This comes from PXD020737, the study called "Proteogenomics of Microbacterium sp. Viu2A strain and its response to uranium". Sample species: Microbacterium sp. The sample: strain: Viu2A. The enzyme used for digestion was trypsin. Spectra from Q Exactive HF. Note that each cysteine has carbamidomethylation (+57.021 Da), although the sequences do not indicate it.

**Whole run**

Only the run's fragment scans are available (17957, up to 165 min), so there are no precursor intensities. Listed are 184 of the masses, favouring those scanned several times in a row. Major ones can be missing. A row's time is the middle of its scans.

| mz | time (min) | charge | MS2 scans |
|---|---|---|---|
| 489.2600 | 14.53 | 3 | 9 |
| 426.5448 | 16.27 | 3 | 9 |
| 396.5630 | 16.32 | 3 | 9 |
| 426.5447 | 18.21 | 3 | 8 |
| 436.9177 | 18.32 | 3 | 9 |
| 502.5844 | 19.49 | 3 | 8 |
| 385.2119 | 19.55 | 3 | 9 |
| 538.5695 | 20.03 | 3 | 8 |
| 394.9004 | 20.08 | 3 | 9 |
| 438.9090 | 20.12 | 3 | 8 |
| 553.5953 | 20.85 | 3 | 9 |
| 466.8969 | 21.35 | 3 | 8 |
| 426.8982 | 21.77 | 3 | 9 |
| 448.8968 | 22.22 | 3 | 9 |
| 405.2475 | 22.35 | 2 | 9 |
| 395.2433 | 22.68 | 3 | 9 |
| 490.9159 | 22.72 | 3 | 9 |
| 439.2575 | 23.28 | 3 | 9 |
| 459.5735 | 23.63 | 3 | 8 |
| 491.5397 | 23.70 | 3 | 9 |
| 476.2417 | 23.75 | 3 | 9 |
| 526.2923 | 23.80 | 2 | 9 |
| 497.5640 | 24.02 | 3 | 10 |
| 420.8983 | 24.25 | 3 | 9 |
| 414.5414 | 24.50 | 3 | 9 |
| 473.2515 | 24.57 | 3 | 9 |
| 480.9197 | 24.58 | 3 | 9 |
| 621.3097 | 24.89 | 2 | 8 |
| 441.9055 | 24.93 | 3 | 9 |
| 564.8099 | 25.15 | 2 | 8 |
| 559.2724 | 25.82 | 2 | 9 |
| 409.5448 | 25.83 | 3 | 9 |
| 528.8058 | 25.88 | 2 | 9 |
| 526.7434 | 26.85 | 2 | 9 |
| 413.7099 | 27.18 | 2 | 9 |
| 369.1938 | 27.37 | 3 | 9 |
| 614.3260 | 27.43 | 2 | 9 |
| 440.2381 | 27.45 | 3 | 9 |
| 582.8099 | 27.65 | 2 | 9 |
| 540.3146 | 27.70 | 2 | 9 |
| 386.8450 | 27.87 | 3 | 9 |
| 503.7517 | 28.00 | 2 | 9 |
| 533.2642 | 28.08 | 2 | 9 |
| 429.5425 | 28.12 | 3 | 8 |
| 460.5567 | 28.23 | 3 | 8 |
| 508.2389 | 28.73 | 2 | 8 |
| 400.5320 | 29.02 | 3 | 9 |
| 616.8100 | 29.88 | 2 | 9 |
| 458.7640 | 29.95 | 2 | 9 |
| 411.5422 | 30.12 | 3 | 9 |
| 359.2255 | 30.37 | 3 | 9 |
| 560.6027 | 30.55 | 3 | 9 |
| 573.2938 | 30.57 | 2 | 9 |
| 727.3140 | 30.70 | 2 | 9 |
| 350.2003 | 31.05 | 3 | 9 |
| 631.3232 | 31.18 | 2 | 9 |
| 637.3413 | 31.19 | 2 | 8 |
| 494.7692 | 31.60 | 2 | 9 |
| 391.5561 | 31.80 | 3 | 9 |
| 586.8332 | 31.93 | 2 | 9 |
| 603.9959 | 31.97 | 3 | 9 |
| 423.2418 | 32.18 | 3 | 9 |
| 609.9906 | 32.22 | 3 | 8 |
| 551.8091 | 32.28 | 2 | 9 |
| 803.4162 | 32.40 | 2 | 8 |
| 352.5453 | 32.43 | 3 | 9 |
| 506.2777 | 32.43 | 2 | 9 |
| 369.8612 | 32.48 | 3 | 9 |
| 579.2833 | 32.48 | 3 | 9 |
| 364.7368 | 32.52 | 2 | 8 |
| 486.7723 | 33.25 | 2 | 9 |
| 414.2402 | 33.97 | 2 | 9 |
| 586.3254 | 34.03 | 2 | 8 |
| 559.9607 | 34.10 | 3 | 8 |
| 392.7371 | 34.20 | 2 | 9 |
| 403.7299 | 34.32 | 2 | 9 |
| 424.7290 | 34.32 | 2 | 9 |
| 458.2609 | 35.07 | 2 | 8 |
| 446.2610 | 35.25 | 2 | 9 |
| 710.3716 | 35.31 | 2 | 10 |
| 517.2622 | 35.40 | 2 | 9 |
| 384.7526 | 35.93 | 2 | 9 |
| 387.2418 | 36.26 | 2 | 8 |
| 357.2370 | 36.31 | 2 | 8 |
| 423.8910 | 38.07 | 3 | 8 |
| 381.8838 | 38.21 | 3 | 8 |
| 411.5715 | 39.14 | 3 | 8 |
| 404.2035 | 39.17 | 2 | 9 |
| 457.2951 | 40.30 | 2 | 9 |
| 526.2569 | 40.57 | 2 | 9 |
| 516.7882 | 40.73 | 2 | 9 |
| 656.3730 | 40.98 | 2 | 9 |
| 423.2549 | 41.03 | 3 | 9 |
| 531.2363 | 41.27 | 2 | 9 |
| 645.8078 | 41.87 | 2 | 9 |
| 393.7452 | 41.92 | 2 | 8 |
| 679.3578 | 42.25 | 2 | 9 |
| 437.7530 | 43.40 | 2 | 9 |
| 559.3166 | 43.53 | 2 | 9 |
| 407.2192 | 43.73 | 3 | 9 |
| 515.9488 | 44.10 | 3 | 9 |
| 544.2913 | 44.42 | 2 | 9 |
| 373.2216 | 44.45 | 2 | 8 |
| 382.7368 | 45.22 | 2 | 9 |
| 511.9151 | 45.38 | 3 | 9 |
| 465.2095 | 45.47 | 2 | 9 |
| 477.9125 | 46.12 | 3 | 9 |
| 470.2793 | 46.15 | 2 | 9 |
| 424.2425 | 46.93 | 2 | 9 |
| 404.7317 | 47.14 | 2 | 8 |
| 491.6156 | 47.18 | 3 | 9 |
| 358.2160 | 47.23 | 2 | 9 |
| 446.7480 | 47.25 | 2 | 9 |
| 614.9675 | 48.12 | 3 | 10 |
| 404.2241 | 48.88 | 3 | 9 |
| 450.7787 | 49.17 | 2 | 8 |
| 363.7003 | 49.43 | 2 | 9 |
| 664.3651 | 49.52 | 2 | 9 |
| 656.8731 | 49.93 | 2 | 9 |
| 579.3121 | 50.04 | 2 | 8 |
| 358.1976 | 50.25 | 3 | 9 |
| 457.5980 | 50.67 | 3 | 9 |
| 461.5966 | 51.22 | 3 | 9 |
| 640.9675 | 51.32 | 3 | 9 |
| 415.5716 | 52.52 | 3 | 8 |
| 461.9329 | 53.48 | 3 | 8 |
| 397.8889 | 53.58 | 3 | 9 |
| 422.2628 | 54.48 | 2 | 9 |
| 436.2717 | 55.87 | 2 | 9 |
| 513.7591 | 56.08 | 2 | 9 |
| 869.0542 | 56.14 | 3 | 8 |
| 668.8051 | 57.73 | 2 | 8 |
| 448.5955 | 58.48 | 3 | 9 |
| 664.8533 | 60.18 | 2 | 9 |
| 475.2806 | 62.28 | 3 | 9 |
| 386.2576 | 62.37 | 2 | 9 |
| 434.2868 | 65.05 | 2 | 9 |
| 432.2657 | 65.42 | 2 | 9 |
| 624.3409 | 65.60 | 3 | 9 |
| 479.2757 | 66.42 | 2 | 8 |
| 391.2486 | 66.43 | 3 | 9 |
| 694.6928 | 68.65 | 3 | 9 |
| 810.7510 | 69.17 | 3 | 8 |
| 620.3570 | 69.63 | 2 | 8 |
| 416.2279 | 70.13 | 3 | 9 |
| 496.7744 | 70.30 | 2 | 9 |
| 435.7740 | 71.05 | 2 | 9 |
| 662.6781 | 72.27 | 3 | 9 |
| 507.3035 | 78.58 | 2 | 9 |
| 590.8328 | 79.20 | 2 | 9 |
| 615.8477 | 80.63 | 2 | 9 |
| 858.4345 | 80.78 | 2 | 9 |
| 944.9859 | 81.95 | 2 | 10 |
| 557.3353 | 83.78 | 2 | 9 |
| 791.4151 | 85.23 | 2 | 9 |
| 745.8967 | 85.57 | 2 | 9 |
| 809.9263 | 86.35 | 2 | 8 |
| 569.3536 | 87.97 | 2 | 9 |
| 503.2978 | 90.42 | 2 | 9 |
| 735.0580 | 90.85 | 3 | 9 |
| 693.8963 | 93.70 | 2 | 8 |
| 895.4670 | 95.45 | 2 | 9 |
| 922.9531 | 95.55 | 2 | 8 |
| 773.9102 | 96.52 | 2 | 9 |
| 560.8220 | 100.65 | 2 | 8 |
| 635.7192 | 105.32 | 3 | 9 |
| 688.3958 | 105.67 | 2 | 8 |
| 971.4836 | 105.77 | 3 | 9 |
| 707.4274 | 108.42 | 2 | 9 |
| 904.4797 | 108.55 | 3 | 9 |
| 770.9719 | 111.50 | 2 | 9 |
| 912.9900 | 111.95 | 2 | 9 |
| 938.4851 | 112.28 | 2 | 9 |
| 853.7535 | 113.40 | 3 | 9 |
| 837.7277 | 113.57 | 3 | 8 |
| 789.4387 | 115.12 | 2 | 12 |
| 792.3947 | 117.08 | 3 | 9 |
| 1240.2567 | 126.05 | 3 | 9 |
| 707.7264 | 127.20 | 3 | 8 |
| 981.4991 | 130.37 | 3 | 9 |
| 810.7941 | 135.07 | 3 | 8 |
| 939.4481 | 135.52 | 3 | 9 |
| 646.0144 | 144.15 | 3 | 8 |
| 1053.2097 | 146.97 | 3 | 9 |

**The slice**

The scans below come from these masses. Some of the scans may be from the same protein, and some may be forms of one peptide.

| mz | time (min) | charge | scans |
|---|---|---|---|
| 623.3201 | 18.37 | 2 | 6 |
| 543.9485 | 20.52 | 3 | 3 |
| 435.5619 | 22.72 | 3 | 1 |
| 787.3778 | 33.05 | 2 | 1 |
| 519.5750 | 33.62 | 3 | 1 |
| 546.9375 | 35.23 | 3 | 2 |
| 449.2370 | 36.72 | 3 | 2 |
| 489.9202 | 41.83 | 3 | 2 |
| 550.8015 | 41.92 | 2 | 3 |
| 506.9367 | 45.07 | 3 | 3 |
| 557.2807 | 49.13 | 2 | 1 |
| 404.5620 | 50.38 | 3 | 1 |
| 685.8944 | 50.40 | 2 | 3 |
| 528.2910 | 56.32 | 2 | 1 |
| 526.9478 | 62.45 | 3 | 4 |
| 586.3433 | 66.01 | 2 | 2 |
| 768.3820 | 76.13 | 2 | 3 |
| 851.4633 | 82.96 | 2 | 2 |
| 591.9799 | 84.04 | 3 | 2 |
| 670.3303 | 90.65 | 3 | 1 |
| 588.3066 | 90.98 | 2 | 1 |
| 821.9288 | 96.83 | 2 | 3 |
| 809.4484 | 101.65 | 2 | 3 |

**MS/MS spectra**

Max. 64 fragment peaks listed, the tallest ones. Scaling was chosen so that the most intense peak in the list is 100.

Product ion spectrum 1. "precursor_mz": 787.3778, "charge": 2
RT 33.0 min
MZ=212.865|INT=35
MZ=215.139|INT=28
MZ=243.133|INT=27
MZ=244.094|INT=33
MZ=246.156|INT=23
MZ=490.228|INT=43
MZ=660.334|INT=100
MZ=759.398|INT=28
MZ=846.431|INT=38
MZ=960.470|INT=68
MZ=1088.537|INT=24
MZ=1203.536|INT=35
ID: LEQDQNSVAVDEAR
Confidence: 99%
From: Chromosome segregation protein SMC (smc, A0ACD4B1L5, Microbacterium maritypicum)
Annotated peaks:
215.139	a(2)
243.133	b(2)
244.094	int. QD
246.156	y(2)
490.228	y(4)
660.334	y(6)
759.398	y(7)
846.431	y(8)
960.470	y(9)
1088.537	y(10)

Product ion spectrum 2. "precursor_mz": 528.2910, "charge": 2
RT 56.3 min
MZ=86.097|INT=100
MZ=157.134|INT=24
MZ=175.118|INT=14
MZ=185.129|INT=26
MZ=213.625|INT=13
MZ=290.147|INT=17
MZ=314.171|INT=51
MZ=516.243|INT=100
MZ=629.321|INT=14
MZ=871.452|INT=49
ID: IAELLPEDR
Confidence: 99%
From: Acetolactate synthase I/II/III large subunit (ilvB, A0A4Y4B804, Microbacterium maritypicum)
Annotated peaks:
86.097	L/I immonium
157.134	a(2)
175.118	y(1)
185.129	b(2)
290.147	y(2)
314.171	b(3)
516.243	y(4)
629.321	y(5)
871.452	y(7)

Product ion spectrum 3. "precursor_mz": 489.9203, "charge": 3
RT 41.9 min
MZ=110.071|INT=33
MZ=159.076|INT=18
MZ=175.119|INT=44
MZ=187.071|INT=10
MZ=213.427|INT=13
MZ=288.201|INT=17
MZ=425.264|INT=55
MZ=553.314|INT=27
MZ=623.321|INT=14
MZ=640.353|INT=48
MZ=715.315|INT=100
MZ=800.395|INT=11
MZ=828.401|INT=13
ID: WRDEAGLSQHLR
Confidence: 99%
From: Glyceraldehyde-3-phosphate dehydrogenase (F6W70_04825, A0AAD3ZZN4, Microbacterium maritypicum)
Annotated peaks:
110.071	H immonium
175.119	y(1)
288.201	y(2)
425.264	y(3)
553.314	y(4)
623.321	y(5)-NH3
640.353	y(5)
715.315	b(6)
828.401	b(7)

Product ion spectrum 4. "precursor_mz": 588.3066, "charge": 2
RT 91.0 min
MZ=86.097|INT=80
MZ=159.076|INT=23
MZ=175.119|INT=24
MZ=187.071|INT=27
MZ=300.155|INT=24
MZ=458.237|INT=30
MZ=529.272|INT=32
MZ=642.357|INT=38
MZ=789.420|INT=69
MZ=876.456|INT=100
ID: DALSFLAPADR
Confidence: 99%
From: indole-3-glycerol-phosphate synthase (trpC1, A0A4Y4B577, Microbacterium maritypicum)
Annotated peaks:
86.097	L/I immonium
159.076	a(2)
175.119	y(1)
187.071	b(2)
300.155	b(3)
458.237	y(4)
529.272	y(5)
642.357	y(6)
789.420	y(7)
876.456	y(8)

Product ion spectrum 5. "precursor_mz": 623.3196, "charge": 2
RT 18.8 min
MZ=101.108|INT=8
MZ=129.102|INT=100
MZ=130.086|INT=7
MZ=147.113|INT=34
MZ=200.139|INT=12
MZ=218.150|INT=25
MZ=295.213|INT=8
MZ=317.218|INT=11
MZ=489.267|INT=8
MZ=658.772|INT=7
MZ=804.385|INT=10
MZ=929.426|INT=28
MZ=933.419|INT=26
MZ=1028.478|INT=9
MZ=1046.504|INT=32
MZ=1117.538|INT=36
ID: KALEEADGDVAK
Confidence: 99%
From: Translation elongation factor Ts (tsf, A0ACD4B1G6, Microbacterium maritypicum)
Annotated peaks:
101.108	a(1)
129.102	y(1)-H2O
130.086	y(1)-NH3
147.113	y(1)
200.139	b(2)
218.150	y(2)
295.213	b(3)-H2O
317.218	y(3)
489.267	y(5)
929.426	b(9)
933.419	y(9)
1046.504	y(10)
1117.538	y(11)

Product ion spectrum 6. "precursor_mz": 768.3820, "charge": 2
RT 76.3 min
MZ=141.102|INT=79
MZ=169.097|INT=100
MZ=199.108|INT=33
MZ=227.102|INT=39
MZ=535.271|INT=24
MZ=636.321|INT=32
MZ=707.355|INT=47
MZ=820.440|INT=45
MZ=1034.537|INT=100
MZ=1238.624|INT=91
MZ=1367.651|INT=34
ID: APEGFDVLATTDATK
Confidence: 99%
From: Glutamine-hydrolyzing GMP synthase (guaA, A0ACD4B9A3, Microbacterium maritypicum)
Annotated peaks:
141.102	a(2)
169.097	b(2)
199.108	int. PE-CO
227.102	int. PE
535.271	y(5)
636.321	y(6)
707.355	y(7)
820.440	y(8)
1034.537	y(10)
1238.624	y(12)

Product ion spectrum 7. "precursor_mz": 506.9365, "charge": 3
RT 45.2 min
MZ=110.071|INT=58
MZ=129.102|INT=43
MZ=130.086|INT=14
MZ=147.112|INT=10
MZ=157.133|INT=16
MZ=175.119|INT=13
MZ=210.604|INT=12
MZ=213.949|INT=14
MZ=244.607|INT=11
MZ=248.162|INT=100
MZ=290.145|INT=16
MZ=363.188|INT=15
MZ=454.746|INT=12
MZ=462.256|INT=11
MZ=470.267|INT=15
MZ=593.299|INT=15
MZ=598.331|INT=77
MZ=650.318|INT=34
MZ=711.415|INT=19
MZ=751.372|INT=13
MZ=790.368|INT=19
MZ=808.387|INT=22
ID: ALREQLGTGMVDTK
Confidence: 99%
From: Translation elongation factor Ts (tsf, A0ACD4B1G6, Microbacterium maritypicum)
Annotated peaks:
129.102	y(1)-H2O
130.086	y(1)-NH3
147.112	y(1)
157.133	a(2)
248.162	y(2)
363.188	y(3)
462.256	y(4)
593.299	y(5)
598.331	b(5)
650.318	y(6)
711.415	b(6)
751.372	y(7)
808.387	y(8)

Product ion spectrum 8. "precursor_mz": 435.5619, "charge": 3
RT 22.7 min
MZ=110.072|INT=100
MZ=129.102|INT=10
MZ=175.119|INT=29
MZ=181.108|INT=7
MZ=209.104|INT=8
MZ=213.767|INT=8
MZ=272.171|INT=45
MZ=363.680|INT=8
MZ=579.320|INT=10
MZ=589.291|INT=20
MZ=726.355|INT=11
ID: HAGSILHTSPER
Confidence: 90%
From: Glycoside hydrolase family 3 C-terminal domain-containing protein (NMQ05_01810, A0ACD4B782, Microbacterium maritypicum)
Annotated peaks:
110.072	H immonium
175.119	y(1)
181.108	a(2)
209.104	b(2)
363.680	y(6)++
579.320	b(6)
589.291	y(5)
726.355	y(6)

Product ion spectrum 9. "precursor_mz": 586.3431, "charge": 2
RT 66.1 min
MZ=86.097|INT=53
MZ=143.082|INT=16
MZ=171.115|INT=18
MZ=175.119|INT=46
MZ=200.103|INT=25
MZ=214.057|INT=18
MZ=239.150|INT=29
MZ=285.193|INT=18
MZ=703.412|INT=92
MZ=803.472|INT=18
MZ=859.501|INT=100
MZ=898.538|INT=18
ID: AAGLGVSGVLTAR
Confidence: 90%
From: Uncharacterized protein (NMQ05_14275, A0ACD4B3S5, Microbacterium maritypicum)
Annotated peaks:
86.097	L/I immonium
143.082	b(2)
171.115	int. GL
175.119	y(1)
200.103	b(3)
703.412	y(7)
859.501	y(9)

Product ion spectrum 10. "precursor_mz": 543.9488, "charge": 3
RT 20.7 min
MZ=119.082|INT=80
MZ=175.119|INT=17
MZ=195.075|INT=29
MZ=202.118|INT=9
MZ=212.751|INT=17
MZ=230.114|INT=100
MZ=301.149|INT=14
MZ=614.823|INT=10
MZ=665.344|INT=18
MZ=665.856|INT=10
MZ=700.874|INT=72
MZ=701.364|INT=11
ID: TQATTQATDAVRPNR
Confidence: 90%
From: Hydroxyphenylacetyl-CoA thioesterase PaaI (paaI, A0AAJ5VD69, Microbacterium maritypicum)
Annotated peaks:
175.119	y(1)
202.118	a(2)
230.114	b(2)
301.149	b(3)
614.823	y(11)++
665.344	y(12)++
700.874	y(13)++

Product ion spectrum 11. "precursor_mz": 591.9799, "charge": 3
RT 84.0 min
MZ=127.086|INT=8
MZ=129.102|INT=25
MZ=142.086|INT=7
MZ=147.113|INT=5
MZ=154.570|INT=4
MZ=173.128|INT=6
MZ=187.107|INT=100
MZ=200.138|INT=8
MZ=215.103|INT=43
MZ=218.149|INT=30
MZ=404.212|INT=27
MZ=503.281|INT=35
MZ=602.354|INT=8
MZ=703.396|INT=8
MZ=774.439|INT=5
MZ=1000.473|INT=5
ID: DVLGTAKDEAATVVGEAK
Confidence: 90%
From: Uncharacterized protein (MLI01_31970, A0A4Y4BC04, Microbacterium maritypicum)
Annotated peaks:
129.102	y(1)-H2O
147.113	y(1)
187.107	a(2)
200.138	y(2)-H2O
215.103	b(2)
218.149	y(2)
404.212	y(4)
503.281	y(5)
602.354	y(6)
703.396	y(7)
774.439	y(8)

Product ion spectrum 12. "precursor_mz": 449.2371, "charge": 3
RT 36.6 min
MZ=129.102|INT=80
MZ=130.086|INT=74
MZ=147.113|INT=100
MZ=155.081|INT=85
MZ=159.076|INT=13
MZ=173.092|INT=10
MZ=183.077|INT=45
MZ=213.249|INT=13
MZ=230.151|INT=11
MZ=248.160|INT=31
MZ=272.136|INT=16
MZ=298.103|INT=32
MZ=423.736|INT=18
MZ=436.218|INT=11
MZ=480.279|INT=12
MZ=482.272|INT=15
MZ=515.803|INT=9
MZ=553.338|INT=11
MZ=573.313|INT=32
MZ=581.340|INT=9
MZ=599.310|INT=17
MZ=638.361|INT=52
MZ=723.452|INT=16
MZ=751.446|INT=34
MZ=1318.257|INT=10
ID: EADAIAREELTK
Confidence: 99%
From: Glutamine-hydrolyzing GMP synthase (guaA, A0ACD4B9A3, Microbacterium maritypicum)
Annotated peaks:
129.102	y(1)-H2O
130.086	y(1)-NH3
147.113	y(1)
173.092	a(2)
183.077	b(2)-H2O
230.151	y(2)-H2O
248.160	y(2)
298.103	b(3)-H2O
423.736	y(7)++
480.279	y(8)++
515.803	y(9)++
573.313	y(10)++
Apparently also in the isolation window: RDPLVGLK [z=2] - b(2) 272.136, b(4) 482.272, b(5) 581.340, b(6) 638.361, b(7) 751.446

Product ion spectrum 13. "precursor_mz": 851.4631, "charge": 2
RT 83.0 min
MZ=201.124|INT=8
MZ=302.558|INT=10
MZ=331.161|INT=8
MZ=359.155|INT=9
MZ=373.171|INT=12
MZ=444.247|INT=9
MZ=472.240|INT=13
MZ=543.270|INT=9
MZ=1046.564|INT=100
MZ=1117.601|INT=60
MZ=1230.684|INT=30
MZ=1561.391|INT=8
ID: ISGDVIAPYQQEIIR
Confidence: 90%
From: Acetolactate synthase I/II/III large subunit (ilvB, A0A4Y4B804, Microbacterium maritypicum)
Annotated peaks:
201.124	b(2)
359.155	int. SGDV
373.171	b(4)
444.247	a(5)
472.240	b(5)
1046.564	y(8)
1117.601	y(9)
1230.684	y(10)

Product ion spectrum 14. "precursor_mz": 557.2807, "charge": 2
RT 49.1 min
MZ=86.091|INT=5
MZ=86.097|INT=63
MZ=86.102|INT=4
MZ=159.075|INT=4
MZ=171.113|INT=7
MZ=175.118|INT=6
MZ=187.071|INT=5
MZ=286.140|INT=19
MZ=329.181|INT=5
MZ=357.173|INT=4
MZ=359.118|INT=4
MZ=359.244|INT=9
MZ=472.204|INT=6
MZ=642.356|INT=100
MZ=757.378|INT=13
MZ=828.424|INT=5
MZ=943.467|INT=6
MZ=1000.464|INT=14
ID: LGDADPADLAR
Confidence: 99%
From: HAD-IIB family hydrolase (NMQ05_13930, A0ACD4B4F2, Microbacterium maritypicum)
Annotated peaks:
86.097	L/I immonium
159.075	int. DA-CO
171.113	b(2)
175.118	y(1)
187.071	int. DA
286.140	b(3)
329.181	a(4)
357.173	b(4)
359.118	int. GDAD
359.244	y(3)
472.204	b(5)
642.356	y(6)
757.378	y(7)
828.424	y(8)
943.467	y(9)
1000.464	y(10)

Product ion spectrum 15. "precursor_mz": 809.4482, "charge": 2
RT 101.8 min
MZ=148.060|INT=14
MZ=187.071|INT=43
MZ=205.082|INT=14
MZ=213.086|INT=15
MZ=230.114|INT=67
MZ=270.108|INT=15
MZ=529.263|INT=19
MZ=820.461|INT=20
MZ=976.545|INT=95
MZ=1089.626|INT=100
ID: GETQILGVTTLNMLK
Confidence: 90%
From: Polyribonucleotide nucleotidyltransferase (pnp, A0A4Y4B6L8, Microbacterium maritypicum)
Annotated peaks:
187.071	b(2)
230.114	int. TQ
270.108	b(3)-H2O
529.263	b(5)
820.461	y(7)
976.545	y(9)
1089.626	y(10)

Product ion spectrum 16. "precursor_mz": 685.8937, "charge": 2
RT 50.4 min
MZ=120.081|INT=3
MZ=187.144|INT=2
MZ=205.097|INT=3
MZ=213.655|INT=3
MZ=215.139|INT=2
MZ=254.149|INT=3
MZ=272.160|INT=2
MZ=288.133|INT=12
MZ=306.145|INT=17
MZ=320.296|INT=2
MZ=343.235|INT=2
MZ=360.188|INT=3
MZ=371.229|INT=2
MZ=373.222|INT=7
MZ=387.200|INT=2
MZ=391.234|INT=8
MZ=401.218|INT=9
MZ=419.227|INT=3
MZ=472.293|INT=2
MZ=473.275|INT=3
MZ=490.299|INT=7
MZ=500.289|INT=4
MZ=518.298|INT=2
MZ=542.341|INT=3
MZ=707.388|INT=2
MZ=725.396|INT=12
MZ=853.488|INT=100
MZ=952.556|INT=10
ID: FGTLVPVDRPAAK
Confidence: 90%
From: Trigger factor (tig, A0A4Y4B2X6, Microbacterium maritypicum)
Annotated peaks:
120.081	F immonium
187.144	int. TL-CO
205.097	b(2)
215.139	int. TL
272.160	y(3)-NH3
288.133	b(3)-H2O
306.145	b(3)
371.229	int. GTLV
391.234	a(4)
401.218	b(4)-H2O
419.227	b(4)
490.299	a(5)
500.289	b(5)-H2O
518.298	b(5)
542.341	y(5)
853.488	y(8)
952.556	y(9)

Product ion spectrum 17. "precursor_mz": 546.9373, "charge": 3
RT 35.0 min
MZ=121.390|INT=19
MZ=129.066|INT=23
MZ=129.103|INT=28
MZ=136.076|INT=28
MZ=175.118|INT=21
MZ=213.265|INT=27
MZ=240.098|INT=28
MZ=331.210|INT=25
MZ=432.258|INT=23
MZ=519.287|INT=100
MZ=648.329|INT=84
ID: EQVEKDYVESTGVR
Confidence: 90%
From: Glutamine-hydrolyzing GMP synthase (guaA, A0ACD4B9A3, Microbacterium maritypicum)
Annotated peaks:
136.076	Y immonium
175.118	y(1)
240.098	b(2)-H2O
331.210	y(3)
432.258	y(4)
519.287	y(5)
648.329	y(6)

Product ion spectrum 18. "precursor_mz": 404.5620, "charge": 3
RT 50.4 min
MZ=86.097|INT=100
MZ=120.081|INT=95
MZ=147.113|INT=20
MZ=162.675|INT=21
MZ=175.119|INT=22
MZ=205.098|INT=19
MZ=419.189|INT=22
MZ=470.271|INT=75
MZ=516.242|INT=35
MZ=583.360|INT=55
Against scan 2, the neutral mass is about 156.10 Da heavier. Shared peaks include that scan's y(1) and y(4). Moved by the same mass: scan 2's b(3) to 470.271 (b(4) here).
ID: RIAELLPEDR
Confidence: 99%
From: Acetolactate synthase I/II/III large subunit (ilvB, A0A4Y4B804, Microbacterium maritypicum)
Annotated peaks:
86.097	L/I immonium
175.119	y(1)
419.189	y(3)
470.271	b(4)
516.242	y(4)
583.360	b(5)

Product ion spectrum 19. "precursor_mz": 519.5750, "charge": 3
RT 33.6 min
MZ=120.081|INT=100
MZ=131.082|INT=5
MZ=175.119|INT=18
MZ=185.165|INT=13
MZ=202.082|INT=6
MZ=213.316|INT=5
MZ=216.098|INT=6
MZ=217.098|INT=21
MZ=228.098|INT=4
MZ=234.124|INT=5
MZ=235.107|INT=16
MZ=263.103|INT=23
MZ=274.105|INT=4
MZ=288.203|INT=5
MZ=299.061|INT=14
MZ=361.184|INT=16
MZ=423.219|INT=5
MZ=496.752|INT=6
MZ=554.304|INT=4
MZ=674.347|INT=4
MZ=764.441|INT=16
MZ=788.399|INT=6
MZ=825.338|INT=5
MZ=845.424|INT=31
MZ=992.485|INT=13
ID: FDTSNFGGGNAKGER
Confidence: 99%
From: M20/M25/M40 family metallo-hydrolase (NMQ05_09200, A0ACD4BAY0, Microbacterium maritypicum)
Annotated peaks:
120.081	F immonium
175.119	y(1)
202.082	int. SN
235.107	a(2)
263.103	b(2)
361.184	y(3)
423.219	y(9)++
496.752	y(10)++
674.347	y(6)
788.399	y(8)
845.424	y(9)
992.485	y(10)

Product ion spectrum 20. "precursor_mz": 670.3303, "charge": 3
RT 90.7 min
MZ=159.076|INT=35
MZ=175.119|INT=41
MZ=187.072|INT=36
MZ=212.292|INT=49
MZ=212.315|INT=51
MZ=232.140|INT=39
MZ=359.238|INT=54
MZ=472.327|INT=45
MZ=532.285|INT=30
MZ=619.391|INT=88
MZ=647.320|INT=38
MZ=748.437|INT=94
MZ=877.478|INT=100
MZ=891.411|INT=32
ID: RFIDDQDNGAEEFLALR
Confidence: 99%
From: Ketol-acid reductoisomerase (ilvC, A0ACD4B1R5, Microbacterium maritypicum)
Annotated peaks:
175.119	y(1)
359.238	y(3)
472.327	y(4)
532.285	b(4)
619.391	y(5)
647.320	b(5)
748.437	y(6)
877.478	y(7)

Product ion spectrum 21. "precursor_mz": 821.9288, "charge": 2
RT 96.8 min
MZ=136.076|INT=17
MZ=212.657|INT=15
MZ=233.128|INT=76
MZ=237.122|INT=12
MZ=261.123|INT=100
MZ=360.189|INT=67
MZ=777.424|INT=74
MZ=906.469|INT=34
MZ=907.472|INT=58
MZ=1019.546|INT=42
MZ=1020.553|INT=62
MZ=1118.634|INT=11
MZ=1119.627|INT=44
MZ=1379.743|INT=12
ID: YTPYVIEPSFGLTR
Confidence: 90%
From: Glycine--tRNA ligase (NMQ05_16380, A0ACD4B4R8, Microbacterium maritypicum)
Annotated peaks:
136.076	Y immonium
237.122	a(2)
360.189	int. PYV
777.424	y(7)
906.469	y(8)
1019.546	y(9)
1118.634	y(10)

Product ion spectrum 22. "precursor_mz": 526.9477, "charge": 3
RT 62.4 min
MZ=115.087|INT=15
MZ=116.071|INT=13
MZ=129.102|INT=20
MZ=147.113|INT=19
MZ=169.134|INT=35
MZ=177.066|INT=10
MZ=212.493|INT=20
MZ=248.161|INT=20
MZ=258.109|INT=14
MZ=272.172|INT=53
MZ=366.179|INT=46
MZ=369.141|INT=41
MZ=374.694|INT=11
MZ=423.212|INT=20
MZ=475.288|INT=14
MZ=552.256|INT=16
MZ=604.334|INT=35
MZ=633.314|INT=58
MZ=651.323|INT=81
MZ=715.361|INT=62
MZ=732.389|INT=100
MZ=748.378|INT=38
ID: VWHLDPVQEQVTK
Confidence: 99%
From: Protoporphyrinogen oxidase (F6W70_01310, A0AAD3ZYL8, Microbacterium maritypicum)
Annotated peaks:
116.071	y(2)-NH3++
129.102	y(1)-H2O
147.113	y(1)
248.161	y(2)
258.109	int. QE
366.179	int. HLD
374.694	b(6)++
423.212	b(3)
475.288	y(4)
552.256	int. WHLD
604.334	y(5)
633.314	b(5)-H2O
651.323	b(5)
715.361	y(6)-NH3
732.389	y(6)
748.378	b(6)

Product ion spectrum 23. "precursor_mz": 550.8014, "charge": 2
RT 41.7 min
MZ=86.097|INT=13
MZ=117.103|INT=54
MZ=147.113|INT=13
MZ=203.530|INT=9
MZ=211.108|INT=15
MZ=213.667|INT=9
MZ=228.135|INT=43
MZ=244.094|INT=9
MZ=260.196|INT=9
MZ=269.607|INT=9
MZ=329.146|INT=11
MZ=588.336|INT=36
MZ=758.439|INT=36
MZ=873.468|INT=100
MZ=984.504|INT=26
ID: VQDGLAQEIK
Confidence: 99%
From: 3-hydroxyacyl-CoA dehydrogenase (MLI01_19590, A0A4Y4B9V7, Microbacterium maritypicum)
Annotated peaks:
86.097	L/I immonium
147.113	y(1)
211.108	b(2)-NH3
228.135	b(2)
244.094	int. QD
260.196	y(2)
329.146	int. AQE
588.336	y(5)
758.439	y(7)
873.468	y(8)
984.504	y(9)-NH3

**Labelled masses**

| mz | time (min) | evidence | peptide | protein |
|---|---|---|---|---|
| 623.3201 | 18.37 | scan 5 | KALEEADGDVAK | tsf |
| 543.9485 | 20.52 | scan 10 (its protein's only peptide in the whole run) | TQATTQATDAVRPNR | paaI (rests on one peptide) |
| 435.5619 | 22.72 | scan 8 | HAGSILHTSPER | Glycoside hydrolase family 3 C-terminal domain-containing protein (A0ACD4B782) |
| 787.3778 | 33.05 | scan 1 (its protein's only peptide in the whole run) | LEQDQNSVAVDEAR | smc (rests on one peptide) |
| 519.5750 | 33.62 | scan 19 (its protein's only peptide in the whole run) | FDTSNFGGGNAKGER | M20/M25/M40 family metallo-hydrolase (A0ACD4BAY0) (rests on one peptide) |
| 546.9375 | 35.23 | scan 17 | EQVEKDYVESTGVR | guaA |
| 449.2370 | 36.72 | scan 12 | EADAIAREELTK | guaA |
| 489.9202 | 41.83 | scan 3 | WRDEAGLSQHLR | Glyceraldehyde-3-phosphate dehydrogenase (A0AAD3ZZN4) |
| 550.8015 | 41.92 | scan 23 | VQDGLAQEIK | 3-hydroxyacyl-CoA dehydrogenase (A0A4Y4B9V7) |
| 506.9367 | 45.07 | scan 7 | ALREQLGTGMVDTK | tsf |
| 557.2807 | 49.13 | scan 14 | LGDADPADLAR | HAD-IIB family hydrolase (A0ACD4B4F2) |
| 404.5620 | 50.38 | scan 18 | RIAELLPEDR | ilvB |
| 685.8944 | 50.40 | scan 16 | FGTLVPVDRPAAK | tig |
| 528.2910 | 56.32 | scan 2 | IAELLPEDR | ilvB |
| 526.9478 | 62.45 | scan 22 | VWHLDPVQEQVTK | Protoporphyrinogen oxidase (A0AAD3ZYL8) |
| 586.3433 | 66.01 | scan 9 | AAGLGVSGVLTAR | Uncharacterized protein (A0ACD4B3S5) |
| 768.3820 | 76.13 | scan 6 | APEGFDVLATTDATK | guaA |
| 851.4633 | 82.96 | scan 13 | ISGDVIAPYQQEIIR | ilvB |
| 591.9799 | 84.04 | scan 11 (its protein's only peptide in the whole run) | DVLGTAKDEAATVVGEAK | Uncharacterized protein (A0A4Y4BC04) (rests on one peptide) |
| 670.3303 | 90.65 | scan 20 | RFIDDQDNGAEEFLALR | ilvC |
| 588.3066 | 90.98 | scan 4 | DALSFLAPADR | trpC1 |
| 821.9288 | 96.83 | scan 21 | YTPYVIEPSFGLTR | Glycine--tRNA ligase (A0ACD4B4R8) |
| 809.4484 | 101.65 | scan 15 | GETQILGVTTLNMLK | pnp |

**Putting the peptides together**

- Scans 2, 13 and 18: 3 peptides of Acetolactate synthase I/II/III large subunit (ilvB, A0A4Y4B804, Microbacterium maritypicum). These scans cover residues 365-374 and 532-546 of its 549 residues.
- Scans 5 and 7: 2 peptides of Translation elongation factor Ts (tsf, A0ACD4B1G6, Microbacterium maritypicum). These scans cover residues 11-36 of its 275 residues.
- Scans 6, 12 and 17: 3 peptides of Glutamine-hydrolyzing GMP synthase (guaA, A0ACD4B9A3, Microbacterium maritypicum). These scans cover residues 145-159, 266-279 and 428-439 of its 528 residues.